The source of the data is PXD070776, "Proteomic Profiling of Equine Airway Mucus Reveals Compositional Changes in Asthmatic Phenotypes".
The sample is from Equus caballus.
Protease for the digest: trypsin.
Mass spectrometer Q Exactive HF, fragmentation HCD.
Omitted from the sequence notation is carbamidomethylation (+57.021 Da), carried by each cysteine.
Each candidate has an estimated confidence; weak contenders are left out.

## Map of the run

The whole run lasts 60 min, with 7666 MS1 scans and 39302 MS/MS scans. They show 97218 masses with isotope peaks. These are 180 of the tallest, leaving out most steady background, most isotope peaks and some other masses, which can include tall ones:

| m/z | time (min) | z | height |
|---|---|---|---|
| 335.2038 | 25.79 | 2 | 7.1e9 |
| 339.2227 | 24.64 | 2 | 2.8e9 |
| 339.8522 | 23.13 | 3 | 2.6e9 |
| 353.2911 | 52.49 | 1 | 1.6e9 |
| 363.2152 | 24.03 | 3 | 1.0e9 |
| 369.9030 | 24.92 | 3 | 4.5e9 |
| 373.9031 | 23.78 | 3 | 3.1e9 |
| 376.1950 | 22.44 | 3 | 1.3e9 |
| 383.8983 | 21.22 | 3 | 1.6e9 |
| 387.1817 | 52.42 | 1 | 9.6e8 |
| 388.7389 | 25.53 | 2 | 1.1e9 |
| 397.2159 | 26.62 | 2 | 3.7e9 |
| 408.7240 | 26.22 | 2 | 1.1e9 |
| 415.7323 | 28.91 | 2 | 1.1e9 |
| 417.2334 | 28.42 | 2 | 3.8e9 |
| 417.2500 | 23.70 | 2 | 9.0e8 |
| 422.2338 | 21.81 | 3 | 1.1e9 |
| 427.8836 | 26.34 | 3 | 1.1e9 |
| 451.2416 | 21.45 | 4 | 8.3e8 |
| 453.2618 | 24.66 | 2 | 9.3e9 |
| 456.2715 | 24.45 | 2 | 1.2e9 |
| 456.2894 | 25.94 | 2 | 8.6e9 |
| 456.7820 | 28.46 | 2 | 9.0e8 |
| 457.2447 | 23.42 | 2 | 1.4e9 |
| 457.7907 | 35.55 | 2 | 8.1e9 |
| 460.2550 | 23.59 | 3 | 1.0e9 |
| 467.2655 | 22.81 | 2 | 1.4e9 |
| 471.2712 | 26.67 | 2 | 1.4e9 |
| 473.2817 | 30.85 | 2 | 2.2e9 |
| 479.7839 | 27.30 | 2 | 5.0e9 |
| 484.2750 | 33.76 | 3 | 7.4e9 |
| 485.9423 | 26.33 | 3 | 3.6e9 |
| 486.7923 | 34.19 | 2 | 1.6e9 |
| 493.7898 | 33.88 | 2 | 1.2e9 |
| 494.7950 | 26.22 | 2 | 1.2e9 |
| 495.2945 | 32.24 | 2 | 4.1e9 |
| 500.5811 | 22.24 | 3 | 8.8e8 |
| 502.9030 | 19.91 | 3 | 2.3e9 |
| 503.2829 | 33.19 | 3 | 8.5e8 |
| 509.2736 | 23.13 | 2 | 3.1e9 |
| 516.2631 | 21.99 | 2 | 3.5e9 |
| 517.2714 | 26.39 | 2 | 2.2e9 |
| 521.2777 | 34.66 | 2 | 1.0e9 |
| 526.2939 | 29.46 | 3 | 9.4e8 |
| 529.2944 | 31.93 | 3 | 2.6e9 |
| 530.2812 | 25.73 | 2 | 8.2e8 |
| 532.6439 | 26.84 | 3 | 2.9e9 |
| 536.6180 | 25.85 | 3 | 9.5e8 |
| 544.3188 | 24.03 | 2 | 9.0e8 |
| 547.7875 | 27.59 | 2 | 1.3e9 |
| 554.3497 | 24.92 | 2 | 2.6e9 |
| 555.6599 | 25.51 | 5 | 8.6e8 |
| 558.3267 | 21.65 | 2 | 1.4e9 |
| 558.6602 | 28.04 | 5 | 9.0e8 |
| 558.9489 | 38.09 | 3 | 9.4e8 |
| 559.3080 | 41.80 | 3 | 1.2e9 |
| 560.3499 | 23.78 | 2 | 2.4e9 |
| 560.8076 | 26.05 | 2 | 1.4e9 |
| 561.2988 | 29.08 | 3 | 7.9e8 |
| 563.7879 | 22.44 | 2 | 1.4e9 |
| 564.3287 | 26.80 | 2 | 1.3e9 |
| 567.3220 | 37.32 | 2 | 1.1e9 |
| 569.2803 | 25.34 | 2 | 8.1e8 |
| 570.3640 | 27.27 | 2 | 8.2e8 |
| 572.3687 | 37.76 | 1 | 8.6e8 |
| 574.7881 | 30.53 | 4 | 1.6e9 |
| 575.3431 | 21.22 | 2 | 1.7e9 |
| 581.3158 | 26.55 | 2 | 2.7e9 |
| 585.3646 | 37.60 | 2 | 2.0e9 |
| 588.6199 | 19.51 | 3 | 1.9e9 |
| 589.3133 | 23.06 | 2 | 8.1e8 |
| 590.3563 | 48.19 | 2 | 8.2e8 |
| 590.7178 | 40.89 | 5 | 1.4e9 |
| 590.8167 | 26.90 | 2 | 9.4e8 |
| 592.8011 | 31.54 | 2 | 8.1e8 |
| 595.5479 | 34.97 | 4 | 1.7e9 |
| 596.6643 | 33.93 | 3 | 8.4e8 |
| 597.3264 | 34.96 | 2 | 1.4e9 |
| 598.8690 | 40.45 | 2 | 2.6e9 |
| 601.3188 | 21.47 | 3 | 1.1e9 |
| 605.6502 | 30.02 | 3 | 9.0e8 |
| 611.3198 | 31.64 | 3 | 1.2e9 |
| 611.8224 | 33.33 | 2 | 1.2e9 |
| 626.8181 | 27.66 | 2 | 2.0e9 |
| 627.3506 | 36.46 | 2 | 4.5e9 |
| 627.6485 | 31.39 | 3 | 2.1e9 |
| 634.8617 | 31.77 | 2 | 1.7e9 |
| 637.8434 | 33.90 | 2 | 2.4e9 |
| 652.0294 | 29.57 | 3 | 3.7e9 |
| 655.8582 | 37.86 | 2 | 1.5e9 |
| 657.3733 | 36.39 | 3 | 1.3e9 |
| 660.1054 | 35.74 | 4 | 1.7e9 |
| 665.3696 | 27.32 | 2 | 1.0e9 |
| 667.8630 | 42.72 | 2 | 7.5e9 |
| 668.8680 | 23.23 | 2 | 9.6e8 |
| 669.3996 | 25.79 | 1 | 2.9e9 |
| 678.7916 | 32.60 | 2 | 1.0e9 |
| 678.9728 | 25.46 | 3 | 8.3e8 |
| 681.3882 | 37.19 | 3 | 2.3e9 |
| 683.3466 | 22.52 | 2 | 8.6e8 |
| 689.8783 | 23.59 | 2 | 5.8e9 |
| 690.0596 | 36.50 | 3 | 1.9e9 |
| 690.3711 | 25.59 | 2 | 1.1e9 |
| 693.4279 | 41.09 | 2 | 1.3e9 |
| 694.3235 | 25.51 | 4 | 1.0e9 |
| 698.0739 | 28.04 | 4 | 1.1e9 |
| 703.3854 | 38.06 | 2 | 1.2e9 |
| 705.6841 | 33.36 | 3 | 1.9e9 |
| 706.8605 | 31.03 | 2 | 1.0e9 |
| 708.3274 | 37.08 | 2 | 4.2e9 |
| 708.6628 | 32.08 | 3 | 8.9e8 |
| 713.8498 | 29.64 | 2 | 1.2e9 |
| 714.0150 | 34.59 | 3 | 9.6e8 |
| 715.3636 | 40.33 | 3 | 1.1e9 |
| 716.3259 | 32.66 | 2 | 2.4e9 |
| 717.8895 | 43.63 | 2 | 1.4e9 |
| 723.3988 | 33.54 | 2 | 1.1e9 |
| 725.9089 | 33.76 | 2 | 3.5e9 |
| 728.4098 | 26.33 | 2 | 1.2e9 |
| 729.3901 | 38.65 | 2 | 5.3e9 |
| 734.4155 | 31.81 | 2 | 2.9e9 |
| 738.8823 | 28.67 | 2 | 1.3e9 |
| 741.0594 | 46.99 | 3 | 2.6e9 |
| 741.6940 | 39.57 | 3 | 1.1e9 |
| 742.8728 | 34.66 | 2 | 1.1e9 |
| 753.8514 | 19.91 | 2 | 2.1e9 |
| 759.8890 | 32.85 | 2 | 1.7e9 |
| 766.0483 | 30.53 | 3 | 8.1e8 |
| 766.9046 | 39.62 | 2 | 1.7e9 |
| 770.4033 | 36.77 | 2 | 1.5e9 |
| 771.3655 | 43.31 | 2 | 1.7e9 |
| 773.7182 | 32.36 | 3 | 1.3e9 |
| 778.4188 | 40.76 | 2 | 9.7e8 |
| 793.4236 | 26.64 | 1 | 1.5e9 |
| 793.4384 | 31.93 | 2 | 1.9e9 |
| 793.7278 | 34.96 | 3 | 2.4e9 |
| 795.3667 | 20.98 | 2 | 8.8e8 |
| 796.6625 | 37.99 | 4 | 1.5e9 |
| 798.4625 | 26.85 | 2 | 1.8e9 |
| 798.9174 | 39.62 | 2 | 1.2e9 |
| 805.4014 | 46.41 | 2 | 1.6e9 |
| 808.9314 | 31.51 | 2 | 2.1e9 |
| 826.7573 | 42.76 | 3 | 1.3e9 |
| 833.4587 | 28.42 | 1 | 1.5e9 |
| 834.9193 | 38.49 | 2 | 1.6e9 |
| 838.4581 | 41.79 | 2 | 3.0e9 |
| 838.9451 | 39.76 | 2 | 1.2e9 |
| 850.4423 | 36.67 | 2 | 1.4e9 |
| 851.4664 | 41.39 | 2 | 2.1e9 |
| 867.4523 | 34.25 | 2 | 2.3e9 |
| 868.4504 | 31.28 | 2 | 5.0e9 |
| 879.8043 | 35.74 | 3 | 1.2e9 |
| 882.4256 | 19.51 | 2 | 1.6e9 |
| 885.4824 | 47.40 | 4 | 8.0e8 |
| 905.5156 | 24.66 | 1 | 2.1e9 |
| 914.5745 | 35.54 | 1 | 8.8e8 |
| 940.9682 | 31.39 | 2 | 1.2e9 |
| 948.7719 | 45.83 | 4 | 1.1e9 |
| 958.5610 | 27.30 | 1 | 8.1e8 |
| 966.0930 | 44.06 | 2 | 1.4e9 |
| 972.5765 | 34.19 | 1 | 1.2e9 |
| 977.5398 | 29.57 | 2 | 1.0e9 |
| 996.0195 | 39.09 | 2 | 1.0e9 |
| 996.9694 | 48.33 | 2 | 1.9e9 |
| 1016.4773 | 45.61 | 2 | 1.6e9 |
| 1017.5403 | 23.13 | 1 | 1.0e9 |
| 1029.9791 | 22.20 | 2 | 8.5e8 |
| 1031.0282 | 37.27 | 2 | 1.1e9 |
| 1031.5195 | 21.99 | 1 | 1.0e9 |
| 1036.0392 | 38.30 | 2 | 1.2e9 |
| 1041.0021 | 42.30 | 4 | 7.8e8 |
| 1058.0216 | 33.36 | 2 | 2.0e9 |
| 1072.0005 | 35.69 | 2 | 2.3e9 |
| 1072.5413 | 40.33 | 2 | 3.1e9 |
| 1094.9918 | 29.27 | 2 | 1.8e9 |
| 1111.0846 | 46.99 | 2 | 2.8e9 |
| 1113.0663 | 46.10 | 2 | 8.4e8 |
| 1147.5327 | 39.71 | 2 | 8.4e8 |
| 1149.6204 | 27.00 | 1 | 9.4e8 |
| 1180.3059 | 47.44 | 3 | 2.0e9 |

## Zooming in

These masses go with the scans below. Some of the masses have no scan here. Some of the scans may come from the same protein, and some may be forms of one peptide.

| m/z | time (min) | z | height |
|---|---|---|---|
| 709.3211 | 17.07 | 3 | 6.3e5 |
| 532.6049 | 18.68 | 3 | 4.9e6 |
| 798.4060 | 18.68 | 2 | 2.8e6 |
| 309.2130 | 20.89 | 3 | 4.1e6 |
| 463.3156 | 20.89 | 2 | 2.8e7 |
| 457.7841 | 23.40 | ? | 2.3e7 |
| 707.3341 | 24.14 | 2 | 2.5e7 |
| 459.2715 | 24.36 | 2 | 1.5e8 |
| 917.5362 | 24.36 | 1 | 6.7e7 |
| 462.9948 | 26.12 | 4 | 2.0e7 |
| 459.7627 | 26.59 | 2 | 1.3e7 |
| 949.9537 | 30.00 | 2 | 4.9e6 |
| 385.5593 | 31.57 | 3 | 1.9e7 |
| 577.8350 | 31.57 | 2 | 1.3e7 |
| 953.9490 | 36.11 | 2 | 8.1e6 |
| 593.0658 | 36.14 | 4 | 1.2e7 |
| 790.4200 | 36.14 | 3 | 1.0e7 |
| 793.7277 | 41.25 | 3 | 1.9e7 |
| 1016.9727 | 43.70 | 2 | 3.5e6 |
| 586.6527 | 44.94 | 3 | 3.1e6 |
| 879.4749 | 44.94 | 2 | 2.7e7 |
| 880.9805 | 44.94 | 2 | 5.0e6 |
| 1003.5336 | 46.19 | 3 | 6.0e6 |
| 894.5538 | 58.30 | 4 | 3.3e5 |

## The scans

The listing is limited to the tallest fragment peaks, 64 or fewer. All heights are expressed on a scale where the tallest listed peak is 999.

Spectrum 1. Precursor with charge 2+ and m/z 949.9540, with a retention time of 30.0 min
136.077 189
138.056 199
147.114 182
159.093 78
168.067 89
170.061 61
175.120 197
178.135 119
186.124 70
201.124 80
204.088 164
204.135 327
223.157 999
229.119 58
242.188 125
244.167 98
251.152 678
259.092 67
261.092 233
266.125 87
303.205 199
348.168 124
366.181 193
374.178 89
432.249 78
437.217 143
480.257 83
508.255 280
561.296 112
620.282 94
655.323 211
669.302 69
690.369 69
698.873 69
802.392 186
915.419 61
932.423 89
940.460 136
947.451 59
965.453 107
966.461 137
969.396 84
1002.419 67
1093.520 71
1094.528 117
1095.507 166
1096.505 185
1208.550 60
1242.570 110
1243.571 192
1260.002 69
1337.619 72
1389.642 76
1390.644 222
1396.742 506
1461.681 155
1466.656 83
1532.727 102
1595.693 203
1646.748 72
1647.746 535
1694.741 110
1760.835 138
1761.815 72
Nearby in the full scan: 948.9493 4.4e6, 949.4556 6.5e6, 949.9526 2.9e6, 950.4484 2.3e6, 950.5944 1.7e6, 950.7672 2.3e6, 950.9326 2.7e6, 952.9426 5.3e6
Interpreted peaks: 136.077 imm. Y; 147.114 y1; 186.124 y2-H2O; 201.124 internal ID-CO; 204.135 y2; 223.157 a2; 229.119 internal ID; 251.152 b2; 259.092 internal EE; 303.205 y3; 348.168 b3-H2O; 366.181 b3; 432.249 y4; 437.217 b4; 480.257 a5; 508.255 b5; 561.296 y5; 655.323 b6; 802.392 b7; 915.419 y8-NH3; 947.451 b8-H2O; 965.453 b8; 966.461 b8 13C; 1093.520 b9; 1094.528 b9 13C; 1095.507 y9; 1096.505 y9 13C; 1242.570 y10; 1243.571 y10 13C; 1389.642 y11; 1390.644 y11 13C; 1646.748 y14; 1647.746 y14 13C
Peptide matches:
1. HIDAAFFYQNEEEVGK picked at isotope +2 (0.99)
From: NADP-dependent oxidoreductase domain-containing protein (A0A3Q2GUS9)

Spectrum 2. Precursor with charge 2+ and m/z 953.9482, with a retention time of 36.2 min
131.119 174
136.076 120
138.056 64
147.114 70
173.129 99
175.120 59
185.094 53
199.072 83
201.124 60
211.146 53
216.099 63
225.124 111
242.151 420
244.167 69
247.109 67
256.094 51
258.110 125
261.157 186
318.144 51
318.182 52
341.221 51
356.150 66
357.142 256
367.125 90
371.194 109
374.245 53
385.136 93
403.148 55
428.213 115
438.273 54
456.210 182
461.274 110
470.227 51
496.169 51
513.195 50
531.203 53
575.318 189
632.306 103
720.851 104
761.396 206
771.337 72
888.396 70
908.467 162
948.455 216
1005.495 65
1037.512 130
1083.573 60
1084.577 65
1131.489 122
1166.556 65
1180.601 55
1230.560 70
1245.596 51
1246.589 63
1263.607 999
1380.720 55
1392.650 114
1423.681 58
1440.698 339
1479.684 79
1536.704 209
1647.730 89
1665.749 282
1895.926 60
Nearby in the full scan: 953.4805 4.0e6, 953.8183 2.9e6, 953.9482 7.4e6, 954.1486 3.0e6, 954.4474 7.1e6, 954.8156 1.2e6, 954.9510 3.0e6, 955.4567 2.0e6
Interpreted peaks: 147.114 y1; 173.129 internal SL-CO; 201.124 internal SL; 225.124 b2-NH3; 242.151 b2; 258.110 internal QE; 261.157 y3; 356.150 internal EPE; 371.194 b3; 374.245 y4; 403.148 internal EGSE; 428.213 b4; 461.274 y5; 575.318 y6; 632.306 y11^2; 761.396 y7; 888.396 y16-H2O^2; 908.467 y8; 1037.512 y9; 1166.556 y10; 1245.596 y11-H2O; 1246.589 y11-NH3; 1263.607 y11; 1392.650 y12; 1479.684 y13; 1536.704 y14; 1647.730 y15-H2O; 1665.749 y15
Peptide matches:
1. IQEGSEPEEFWNSLGGK (0.99)
From: Scinderin (SCIN, A0A3Q2KS36)

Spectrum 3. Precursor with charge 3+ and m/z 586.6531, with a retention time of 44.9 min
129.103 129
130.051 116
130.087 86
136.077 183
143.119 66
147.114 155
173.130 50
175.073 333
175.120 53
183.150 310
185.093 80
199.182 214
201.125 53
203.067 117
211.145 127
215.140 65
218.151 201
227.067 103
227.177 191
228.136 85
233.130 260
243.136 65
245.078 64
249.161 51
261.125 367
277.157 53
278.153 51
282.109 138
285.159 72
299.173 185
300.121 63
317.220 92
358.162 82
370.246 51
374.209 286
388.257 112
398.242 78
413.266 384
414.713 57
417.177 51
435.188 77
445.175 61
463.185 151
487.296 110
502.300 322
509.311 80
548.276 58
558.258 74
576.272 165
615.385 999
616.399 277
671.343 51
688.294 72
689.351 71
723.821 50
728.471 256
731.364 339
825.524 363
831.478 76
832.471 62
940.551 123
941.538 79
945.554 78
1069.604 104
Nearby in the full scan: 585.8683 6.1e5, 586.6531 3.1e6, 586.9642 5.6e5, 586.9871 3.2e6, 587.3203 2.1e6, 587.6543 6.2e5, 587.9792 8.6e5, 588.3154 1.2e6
Interpreted peaks: 129.103 y1-H2O; 130.087 y1-NH3; 136.077 imm. Y; 147.114 y1; 175.073 a2; 183.150 internal PI-CO; 185.093 internal SP; 199.182 internal LL-CO; 201.125 y2-NH3; 203.067 b2; 211.145 internal PI; 215.140 internal LE-CO; 218.151 y2; 227.067 internal ED-H2O; 227.177 internal LL; 228.136 internal LN; 233.130 internal PY-CO; 243.136 internal LE; 245.078 internal ED; 249.161 internal YL-CO; 261.125 internal PY; 277.157 internal YL; 282.109 b3-H2O; 285.159 internal NAV; 299.173 internal LNA; 300.121 b3; 317.220 y3; 358.162 internal LED; 370.246 y4-H2O; 374.209 internal PYL; 388.257 y4; 398.242 internal LNAV; 413.266 y8^2; 435.188 a4; 445.175 b4-H2O; 463.185 b4; 487.296 internal PYLL; 502.300 y5; 509.311 internal PILNA; 548.276 a5; 558.258 b5-H2O; 576.272 b5; 615.385 y6; 671.343 b6-H2O; 689.351 b6; 728.471 y7; 731.364 internal PYLLED; 825.524 y8; 940.551 y9; 1069.604 y10
Peptide matches:
1. DSPYLLEDPILNAVAK (0.99)
From: NADP-dependent oxidoreductase domain-containing protein (A0A3Q2GUS9)

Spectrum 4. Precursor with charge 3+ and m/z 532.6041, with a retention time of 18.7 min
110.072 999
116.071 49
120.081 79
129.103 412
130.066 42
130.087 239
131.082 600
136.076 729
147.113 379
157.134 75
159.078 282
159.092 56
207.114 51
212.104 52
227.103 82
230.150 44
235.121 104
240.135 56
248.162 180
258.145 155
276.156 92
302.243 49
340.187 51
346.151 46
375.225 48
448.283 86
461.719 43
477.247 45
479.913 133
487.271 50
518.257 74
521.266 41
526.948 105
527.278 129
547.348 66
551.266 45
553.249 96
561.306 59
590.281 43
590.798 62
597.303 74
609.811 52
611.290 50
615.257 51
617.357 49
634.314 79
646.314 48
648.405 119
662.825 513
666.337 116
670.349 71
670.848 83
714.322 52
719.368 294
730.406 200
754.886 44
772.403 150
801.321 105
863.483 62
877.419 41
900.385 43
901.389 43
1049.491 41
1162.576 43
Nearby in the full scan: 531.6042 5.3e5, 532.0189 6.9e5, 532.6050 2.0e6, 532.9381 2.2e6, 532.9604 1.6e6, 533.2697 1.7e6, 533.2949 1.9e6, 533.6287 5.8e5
Interpreted peaks: 110.072 imm. H; 129.103 y1-H2O; 130.087 y1-NH3; 131.082 a2; 147.113 y1; 159.078 b2; 159.092 imm. W; 212.104 internal PN; 258.145 y2-H2O; 276.156 y2; 375.225 y3; 479.913 y12^3; 518.257 b10^2; 561.306 y4; 590.798 y9^2; 611.290 b11^2; 634.314 y10^2; 662.825 y11^2; 719.368 y12^2; 754.886 y13^2; 772.403 y6; 1162.576 y9-H2O
Peptide matches:
1. SALGSHRDPNWVEK (0.99)
From: NADP-dependent oxidoreductase domain-containing protein (A0A3Q2GUS9)

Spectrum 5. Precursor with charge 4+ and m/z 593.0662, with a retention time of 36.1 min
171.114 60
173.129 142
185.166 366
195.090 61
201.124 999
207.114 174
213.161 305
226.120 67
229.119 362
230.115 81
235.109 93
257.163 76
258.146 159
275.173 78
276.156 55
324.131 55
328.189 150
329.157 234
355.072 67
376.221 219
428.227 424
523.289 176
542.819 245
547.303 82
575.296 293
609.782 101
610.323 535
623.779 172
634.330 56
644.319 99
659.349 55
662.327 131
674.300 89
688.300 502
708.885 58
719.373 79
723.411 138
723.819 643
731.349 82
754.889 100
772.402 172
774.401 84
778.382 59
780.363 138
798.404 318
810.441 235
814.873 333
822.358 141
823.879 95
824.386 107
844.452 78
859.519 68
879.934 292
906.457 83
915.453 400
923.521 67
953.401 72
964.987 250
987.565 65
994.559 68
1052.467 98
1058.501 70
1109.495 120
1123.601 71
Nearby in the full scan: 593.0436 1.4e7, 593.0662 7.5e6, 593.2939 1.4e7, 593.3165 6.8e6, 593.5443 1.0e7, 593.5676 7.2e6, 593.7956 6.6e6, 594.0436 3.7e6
Compared with scan 4, this peptide measures about 773.45 Da heavier. Recurring here: that scan's y2, y6, y12^2 and y13^2.
Interpreted peaks: 201.124 a2; 229.119 b2; 258.146 y2-H2O; 276.156 y2; 328.189 b3; 719.373 y12^2; 754.889 y13^2; 772.402 y6; 798.404 y14^2; 879.934 y15^2; 906.457 y16-H2O^2; 915.453 y16^2; 964.987 y17^2
Peptide matches:
1. DIVLVAYSALGSHRDPNWVEK (0.99)
From: NADP-dependent oxidoreductase domain-containing protein (A0A3Q2GUS9)

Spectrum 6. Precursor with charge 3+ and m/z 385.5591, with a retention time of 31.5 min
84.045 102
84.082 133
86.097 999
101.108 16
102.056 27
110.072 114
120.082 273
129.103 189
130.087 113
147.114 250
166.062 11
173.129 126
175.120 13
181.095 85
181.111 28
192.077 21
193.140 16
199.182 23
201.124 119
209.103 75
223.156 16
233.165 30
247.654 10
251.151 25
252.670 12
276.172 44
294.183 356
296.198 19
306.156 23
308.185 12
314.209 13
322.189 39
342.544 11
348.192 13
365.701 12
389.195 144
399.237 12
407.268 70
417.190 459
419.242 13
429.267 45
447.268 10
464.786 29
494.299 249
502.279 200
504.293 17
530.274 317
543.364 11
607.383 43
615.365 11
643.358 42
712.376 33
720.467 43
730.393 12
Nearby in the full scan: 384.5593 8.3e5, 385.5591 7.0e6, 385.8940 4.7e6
Interpreted peaks: 84.045 imm. E-H2O; 84.082 imm. K-NH3; 86.097 imm. L/I; 101.108 imm. K; 102.056 a1; 110.072 imm. H; 120.082 imm. F; 129.103 y1-H2O; 130.087 y1-NH3; 147.114 y1; 173.129 internal LS-CO; 201.124 internal LS; 209.103 internal AH; 223.156 internal HL-CO; 247.654 y4^2; 251.151 internal HL; 276.172 y2-H2O; 294.183 y2; 296.198 internal LLS-H2O; 306.156 internal PAH; 314.209 internal LLS; 322.189 internal AHL; 342.544 y9^3; 348.192 internal SLF; 365.701 b7-H2O^2; 407.268 y3; 417.190 b4-H2O; 419.242 internal PAHL; 429.267 y7^2; 464.786 y8^2; 494.299 y4; 530.274 b5-H2O; 607.383 y5; 643.358 b6-H2O; 720.467 y6; 730.393 b7-H2O
Peptide matches:
1. EPAHLLSLFK (0.99)
From: Scinderin (SCIN, A0A3Q2KS36)

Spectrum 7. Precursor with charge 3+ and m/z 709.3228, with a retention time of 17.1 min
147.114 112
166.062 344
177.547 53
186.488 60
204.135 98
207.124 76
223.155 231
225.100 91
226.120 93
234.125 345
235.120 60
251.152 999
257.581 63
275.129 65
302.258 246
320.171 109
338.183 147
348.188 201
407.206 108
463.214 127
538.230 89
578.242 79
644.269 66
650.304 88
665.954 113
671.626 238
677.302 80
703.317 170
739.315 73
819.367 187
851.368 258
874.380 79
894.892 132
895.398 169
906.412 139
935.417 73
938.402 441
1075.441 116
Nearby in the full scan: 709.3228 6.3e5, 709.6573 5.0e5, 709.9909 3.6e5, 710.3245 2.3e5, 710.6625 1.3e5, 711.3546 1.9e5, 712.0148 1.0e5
Interpreted peaks: 147.114 y1; 204.135 y2; 223.155 a2; 225.100 internal HS; 226.120 internal PQ; 251.152 b2; 320.171 b3-H2O; 338.183 b3; 348.188 y4; 407.206 b4-H2O; 463.214 y5; 538.230 y10^2; 578.242 y6; 671.626 y19^3; 677.302 y7; 703.317 precursor-H2O^3; 819.367 y16-CH4SO^2; 851.368 y16^2; 894.892 y17^2; 895.398 y17^2 13C; 906.412 b9-NH3; 938.402 y9; 1075.441 y10
Peptide matches:
1. LHSSPQMAAQHNM[Oxidation]VDDGSGK (0.55)
2. LHSSPQM[Oxidation]AAQHNMVDDGSGK (0.40)
From: Scinderin (SCIN, A0A3Q2KS36)

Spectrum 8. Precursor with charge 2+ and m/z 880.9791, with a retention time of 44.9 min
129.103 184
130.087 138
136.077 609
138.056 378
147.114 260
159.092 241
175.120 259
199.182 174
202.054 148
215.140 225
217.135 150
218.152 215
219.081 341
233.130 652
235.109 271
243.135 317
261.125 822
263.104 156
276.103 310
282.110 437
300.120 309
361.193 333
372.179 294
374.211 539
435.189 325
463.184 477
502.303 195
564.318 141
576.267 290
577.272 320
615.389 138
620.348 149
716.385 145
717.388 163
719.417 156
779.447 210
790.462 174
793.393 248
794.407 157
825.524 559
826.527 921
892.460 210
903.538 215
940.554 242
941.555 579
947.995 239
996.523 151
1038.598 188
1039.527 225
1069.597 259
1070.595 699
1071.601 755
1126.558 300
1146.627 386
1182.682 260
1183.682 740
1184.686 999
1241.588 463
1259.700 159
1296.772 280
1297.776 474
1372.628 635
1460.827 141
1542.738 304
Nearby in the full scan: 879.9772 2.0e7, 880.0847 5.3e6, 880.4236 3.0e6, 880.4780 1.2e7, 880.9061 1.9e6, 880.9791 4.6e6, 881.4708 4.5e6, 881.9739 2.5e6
Interpreted peaks: 129.103 y1-H2O; 130.087 y1-NH3; 136.077 imm. Y; 147.114 y1; 218.152 y2; 282.110 b3-H2O; 300.120 b3; 374.211 internal PYL; 435.189 a4; 463.184 b4; 502.303 y5; 576.267 b5; 577.272 b5 13C; 615.389 y6; 825.524 y8; 826.527 y8 13C; 940.554 y9; 941.555 y9 13C; 1069.597 y10; 1070.595 y10 13C; 1071.601 y10 13C2; 1182.682 y11; 1183.682 y11 13C; 1184.686 y11 13C2
Peptide matches:
1. DSPYLLEDPILNAVAK picked at isotope +3 (0.99)
From: NADP-dependent oxidoreductase domain-containing protein (A0A3Q2GUS9)

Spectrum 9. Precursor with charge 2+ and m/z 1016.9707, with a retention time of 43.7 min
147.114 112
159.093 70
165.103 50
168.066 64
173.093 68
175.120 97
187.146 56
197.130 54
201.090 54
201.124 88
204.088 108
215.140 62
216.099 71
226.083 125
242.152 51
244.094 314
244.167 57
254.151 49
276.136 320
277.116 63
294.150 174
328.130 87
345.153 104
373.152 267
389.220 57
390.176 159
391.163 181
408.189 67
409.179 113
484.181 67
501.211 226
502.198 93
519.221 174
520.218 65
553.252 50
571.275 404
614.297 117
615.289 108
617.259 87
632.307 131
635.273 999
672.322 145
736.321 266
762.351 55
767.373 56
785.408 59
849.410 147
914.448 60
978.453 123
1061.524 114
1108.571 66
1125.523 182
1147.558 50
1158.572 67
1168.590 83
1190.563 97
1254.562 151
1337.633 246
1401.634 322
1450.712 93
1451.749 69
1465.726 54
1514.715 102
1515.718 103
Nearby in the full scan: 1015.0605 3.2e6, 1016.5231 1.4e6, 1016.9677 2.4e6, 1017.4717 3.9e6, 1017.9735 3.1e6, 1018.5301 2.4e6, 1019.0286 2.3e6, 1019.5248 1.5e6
Interpreted peaks: 147.114 y1; 187.146 internal LT-CO; 197.130 internal LT-H2O; 215.140 internal LT; 216.099 a2; 226.083 b2-H2O; 242.152 internal QI; 244.094 b2; 276.136 internal FQ; 294.150 y2; 373.152 b3-H2O; 389.220 internal FQI; 391.163 b3; 409.179 y3; 501.211 b4-H2O; 502.198 b4-NH3; 519.221 b4; 571.275 y5-CH4SO; 614.297 b5-H2O; 617.259 y5-H2O; 632.307 b5; 635.273 y5; 672.322 y6-CH4SO; 736.321 y6; 762.351 b6-NH3; 785.408 y7-CH4SO; 849.410 y7; 914.448 y8-CH4SO; 978.453 y8; 1061.524 y9-CH4SO; 1125.523 y9; 1190.563 y10-CH4SO; 1254.562 y10; 1337.633 y11-CH4SO; 1401.634 y11; 1450.712 y12-CH4SO; 1514.715 y12; 1515.718 y12 13C
Peptide matches:
1. ENFQIFEFELTPEDM[Oxidation]K (0.99)
From: NADP-dependent oxidoreductase domain-containing protein (A0A3Q2GUS9)

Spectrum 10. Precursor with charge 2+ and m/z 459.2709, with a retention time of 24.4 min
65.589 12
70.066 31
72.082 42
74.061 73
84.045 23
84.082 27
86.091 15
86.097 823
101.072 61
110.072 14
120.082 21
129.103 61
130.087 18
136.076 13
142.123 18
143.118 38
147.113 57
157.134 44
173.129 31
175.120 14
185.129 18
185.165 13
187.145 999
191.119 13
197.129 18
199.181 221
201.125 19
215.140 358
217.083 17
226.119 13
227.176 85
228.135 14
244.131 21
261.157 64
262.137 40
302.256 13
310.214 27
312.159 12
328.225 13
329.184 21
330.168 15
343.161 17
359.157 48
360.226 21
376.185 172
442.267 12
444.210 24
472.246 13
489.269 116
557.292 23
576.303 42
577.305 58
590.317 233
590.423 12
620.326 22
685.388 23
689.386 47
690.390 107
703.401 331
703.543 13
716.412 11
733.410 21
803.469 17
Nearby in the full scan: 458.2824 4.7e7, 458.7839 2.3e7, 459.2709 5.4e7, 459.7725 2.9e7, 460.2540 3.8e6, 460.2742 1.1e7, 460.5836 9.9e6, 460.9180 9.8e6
Interpreted peaks: 74.061 imm. T; 84.082 imm. K-NH3; 86.097 imm. L/I; 129.103 y1-H2O; 130.087 y1-NH3; 147.113 y1; 187.145 a2; 197.129 b2-H2O; 215.140 b2; 244.131 y2-NH3; 261.157 y2; 310.214 b3-H2O; 312.159 internal TLD-H2O; 328.225 b3; 330.168 internal TLD; 343.161 internal LDN; 359.157 y3-NH3; 376.185 y3; 444.210 internal TLDN; 472.246 y4-NH3; 489.269 y4; 590.317 y5; 685.388 y6-H2O; 703.401 y6
Peptide matches:
1. ITLTLDNK (0.99)
From: Contactin associated protein family member 5 (CNTNAP5, F6QSR8)

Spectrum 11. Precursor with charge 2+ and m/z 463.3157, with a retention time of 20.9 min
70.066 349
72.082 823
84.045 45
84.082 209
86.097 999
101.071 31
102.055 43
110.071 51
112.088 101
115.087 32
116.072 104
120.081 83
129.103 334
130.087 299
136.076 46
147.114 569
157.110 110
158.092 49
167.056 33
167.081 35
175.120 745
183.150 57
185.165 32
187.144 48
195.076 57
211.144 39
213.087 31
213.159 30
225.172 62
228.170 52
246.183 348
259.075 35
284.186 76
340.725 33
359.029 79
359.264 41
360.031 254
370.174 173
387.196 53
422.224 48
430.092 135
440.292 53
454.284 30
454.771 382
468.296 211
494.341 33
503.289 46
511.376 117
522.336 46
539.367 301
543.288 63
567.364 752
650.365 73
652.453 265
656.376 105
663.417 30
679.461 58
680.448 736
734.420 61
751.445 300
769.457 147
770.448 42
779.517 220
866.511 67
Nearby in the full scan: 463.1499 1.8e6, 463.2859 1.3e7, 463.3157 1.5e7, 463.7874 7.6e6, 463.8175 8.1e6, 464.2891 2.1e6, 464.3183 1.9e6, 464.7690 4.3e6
Interpreted peaks: 70.066 imm. P; 72.082 imm. V; 84.082 imm. K-NH3; 86.097 imm. L/I; 112.088 imm. R-NH3; 129.103 y1-H2O; 130.087 y1-NH3; 147.114 y1; 183.150 internal PI-CO; 185.165 internal IV-CO; 211.144 internal PI; 213.159 internal IV; 228.170 y2-H2O; 246.183 y2; 284.186 b5^2; 340.725 b6^2; 359.264 y3; 468.296 b4; 539.367 a5; 567.364 b5; 652.453 a6; 663.417 b6-NH3; 680.448 b6; 779.517 b7
Peptide matches:
1. RTPIVIVK (0.95)
From: Scinderin (SCIN, A0A3Q2KS36)

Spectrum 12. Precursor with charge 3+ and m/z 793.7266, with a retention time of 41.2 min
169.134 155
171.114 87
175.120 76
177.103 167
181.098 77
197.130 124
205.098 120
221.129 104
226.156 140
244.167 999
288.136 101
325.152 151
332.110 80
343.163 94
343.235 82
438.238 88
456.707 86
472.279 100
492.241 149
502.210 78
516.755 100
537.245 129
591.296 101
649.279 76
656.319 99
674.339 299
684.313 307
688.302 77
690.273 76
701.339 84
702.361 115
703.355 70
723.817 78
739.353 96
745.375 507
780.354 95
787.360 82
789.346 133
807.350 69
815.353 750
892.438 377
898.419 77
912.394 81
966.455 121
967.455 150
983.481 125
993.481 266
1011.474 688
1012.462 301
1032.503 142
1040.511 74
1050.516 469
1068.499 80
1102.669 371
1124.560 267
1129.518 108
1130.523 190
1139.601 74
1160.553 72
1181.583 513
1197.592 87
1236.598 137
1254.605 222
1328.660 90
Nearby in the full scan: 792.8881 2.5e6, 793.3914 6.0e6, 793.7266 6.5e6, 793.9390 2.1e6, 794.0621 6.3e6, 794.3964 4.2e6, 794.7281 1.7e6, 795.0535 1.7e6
Interpreted peaks: 169.134 internal PV-CO; 171.114 internal LG; 177.103 internal GF-CO; 197.130 internal PV; 205.098 internal GF; 226.156 y2-H2O; 244.167 y2; 325.152 b3-H2O; 332.110 internal SDE; 343.163 b3; 343.235 y3; 456.707 b8^2; 472.279 y4; 516.755 y10-H2O^2; 537.245 b5; 591.296 b11^2; 656.319 a6; 674.339 y6; 684.313 b6; 745.375 y7; 787.360 a7; 815.353 b7; 892.438 y8; 983.481 a9; 1011.474 b9; 1032.503 y10-H2O; 1050.516 y10; 1124.560 b10; 1181.583 b11; 1197.592 y11; 1236.598 y12-H2O; 1254.605 y12; 1328.660 b12
Peptide matches:
1. LNDGHFMPVLGFGTFASDEVPK picked at isotope +1 (0.99)
From: NADP-dependent oxidoreductase domain-containing protein (A0A3Q2GUS9)

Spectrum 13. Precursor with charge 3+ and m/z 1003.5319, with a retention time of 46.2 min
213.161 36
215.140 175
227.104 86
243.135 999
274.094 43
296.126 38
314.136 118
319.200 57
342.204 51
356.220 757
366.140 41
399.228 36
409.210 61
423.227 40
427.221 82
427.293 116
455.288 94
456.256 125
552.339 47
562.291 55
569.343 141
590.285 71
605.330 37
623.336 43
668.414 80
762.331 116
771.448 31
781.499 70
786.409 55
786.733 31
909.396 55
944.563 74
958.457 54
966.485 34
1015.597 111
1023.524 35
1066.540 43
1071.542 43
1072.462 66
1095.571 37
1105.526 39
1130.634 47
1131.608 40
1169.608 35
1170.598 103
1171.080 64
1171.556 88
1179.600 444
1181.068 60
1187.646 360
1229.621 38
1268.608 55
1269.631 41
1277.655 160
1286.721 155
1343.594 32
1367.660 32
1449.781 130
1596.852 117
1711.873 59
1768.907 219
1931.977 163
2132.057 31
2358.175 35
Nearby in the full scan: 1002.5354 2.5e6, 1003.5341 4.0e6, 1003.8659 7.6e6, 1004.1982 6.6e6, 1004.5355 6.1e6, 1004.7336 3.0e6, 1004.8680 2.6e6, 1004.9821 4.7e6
Interpreted peaks: 213.161 internal LV; 215.140 a2; 227.104 internal PE; 243.135 b2; 296.126 internal PES-H2O; 314.136 internal PES; 319.200 y3; 342.204 internal ELV; 356.220 b3; 423.227 internal PVPE; 427.221 internal PESL; 427.293 a4; 455.288 b4; 456.256 y4; 552.339 b5; 569.343 y5; 590.285 internal PESLY; 668.414 y6; 781.499 y7; 944.563 y8; 966.485 y17^2; 1015.597 y9; 1066.540 y19^2; 1130.634 y10; 1170.598 y21-H2O^2; 1171.080 y21-NH3^2; 1179.600 y21^2; 1187.646 y11; 1277.655 y23^2; 1286.721 y12; 1449.781 y13; 1596.852 y14; 1711.873 y15; 1768.907 y16; 1931.977 y17; 2132.057 y19; 2358.175 y21
Peptide matches:
1. LELVPVPESLYGDFYVGDAYLVLHTAK (0.99)
From: Scinderin (SCIN, A0A3Q2KS36)

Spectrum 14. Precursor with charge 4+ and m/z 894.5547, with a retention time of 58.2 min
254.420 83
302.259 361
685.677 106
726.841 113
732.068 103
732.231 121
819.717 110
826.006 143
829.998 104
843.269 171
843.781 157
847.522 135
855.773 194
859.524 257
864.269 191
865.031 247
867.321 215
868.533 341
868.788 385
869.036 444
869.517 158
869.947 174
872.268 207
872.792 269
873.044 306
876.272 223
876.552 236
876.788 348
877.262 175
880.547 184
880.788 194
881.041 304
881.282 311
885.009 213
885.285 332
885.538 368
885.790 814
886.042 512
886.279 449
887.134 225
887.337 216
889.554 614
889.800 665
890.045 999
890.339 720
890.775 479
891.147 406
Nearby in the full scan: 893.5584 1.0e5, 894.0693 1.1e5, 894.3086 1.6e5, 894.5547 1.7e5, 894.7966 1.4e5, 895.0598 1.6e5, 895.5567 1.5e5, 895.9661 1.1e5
Interpreted peaks: none
Peptide matches: not identified

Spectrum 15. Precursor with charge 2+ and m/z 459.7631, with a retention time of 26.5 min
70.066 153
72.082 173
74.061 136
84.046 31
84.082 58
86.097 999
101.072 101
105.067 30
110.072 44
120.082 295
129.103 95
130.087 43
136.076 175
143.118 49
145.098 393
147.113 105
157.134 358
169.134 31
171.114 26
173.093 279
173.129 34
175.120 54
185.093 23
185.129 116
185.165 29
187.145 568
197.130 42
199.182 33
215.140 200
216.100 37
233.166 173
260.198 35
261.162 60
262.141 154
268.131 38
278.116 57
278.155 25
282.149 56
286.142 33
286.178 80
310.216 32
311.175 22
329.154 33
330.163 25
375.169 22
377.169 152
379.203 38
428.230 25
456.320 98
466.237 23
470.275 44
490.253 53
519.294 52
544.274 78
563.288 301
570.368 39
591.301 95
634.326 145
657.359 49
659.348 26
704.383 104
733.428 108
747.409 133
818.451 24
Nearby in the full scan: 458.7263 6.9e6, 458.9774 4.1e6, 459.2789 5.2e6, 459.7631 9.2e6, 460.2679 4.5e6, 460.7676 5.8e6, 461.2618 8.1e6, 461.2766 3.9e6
Against scan 10, the neutral mass is about 0.98 Da heavier. Shared peaks include that scan's b2 and y1. Moved by the same mass: that scan's y2 to 262.141, y3 to 377.169, y4 to 490.253, y5 to 591.301, y6 to 704.383.
Interpreted peaks: 74.061 imm. T; 84.082 imm. K-NH3; 86.097 imm. L/I; 129.103 y1-H2O; 130.087 y1-NH3; 147.113 y1; 187.145 a2; 197.130 b2-H2O; 215.140 b2; 262.141 y2; 310.216 b3-H2O; 377.169 y3; 490.253 y4; 591.301 y5; 704.383 y6
Peptide matches:
1. ITLTLDN[Deamidated]K (0.99)
From: Contactin associated protein family member 5 (CNTNAP5, F6QSR8)

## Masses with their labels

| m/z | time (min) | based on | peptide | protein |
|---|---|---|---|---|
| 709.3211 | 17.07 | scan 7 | LHSSPQMAAQHNM[Oxidation]VDDGSGK (site uncertain) | SCIN |
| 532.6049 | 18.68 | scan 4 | SALGSHRDPNWVEK | NADP-dependent oxidoreductase domain-containing protein (A0A3Q2GUS9) |
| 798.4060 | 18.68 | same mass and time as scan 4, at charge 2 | SALGSHRDPNWVEK | NADP-dependent oxidoreductase domain-containing protein (A0A3Q2GUS9) |
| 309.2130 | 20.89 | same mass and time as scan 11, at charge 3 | RTPIVIVK | SCIN |
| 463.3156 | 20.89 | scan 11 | RTPIVIVK | SCIN |
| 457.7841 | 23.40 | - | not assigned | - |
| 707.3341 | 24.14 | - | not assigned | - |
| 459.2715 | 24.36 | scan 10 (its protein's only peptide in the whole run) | ITLTLDNK | CNTNAP5 (rests on one peptide) |
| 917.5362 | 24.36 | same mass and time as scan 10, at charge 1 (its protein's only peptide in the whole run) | ITLTLDNK | CNTNAP5 (rests on one peptide) |
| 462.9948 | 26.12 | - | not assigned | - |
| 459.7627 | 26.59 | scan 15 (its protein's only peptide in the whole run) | ITLTLDN[Deamidated]K | CNTNAP5 (rests on one peptide) |
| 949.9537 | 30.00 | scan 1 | HIDAAFFYQNEEEVGK picked at isotope +2 | NADP-dependent oxidoreductase domain-containing protein (A0A3Q2GUS9) |
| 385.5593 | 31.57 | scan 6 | EPAHLLSLFK | SCIN |
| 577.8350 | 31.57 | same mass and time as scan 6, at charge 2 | EPAHLLSLFK | SCIN |
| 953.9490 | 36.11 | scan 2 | IQEGSEPEEFWNSLGGK | SCIN |
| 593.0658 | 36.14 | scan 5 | DIVLVAYSALGSHRDPNWVEK | NADP-dependent oxidoreductase domain-containing protein (A0A3Q2GUS9) |
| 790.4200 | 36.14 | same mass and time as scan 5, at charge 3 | DIVLVAYSALGSHRDPNWVEK | NADP-dependent oxidoreductase domain-containing protein (A0A3Q2GUS9) |
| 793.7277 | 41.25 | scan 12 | LNDGHFMPVLGFGTFASDEVPK picked at isotope +1 | NADP-dependent oxidoreductase domain-containing protein (A0A3Q2GUS9) |
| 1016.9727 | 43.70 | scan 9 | ENFQIFEFELTPEDM[Oxidation]K | NADP-dependent oxidoreductase domain-containing protein (A0A3Q2GUS9) |
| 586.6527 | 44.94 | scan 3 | DSPYLLEDPILNAVAK | NADP-dependent oxidoreductase domain-containing protein (A0A3Q2GUS9) |
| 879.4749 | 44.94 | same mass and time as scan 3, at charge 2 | DSPYLLEDPILNAVAK | NADP-dependent oxidoreductase domain-containing protein (A0A3Q2GUS9) |
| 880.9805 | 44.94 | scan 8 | DSPYLLEDPILNAVAK picked at isotope +3 | NADP-dependent oxidoreductase domain-containing protein (A0A3Q2GUS9) |
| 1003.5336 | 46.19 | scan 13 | LELVPVPESLYGDFYVGDAYLVLHTAK | SCIN |
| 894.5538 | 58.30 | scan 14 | not assigned | - |

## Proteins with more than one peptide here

- Scans 1, 3, 4, 5, 8, 9 and 12: 6 peptides of NADP-dependent oxidoreductase domain-containing protein (A0A3Q2GUS9). These scans cover residues 11-32, 49-64, 211-247 and 280-295 of its 363 residues.
- Scans 2, 6, 7, 11 and 13: 5 peptides of Scinderin (SCIN, A0A3Q2KS36). These scans cover residues 27-53, 378-397, 478-487, 580-596 and 688-695 of its 714 residues.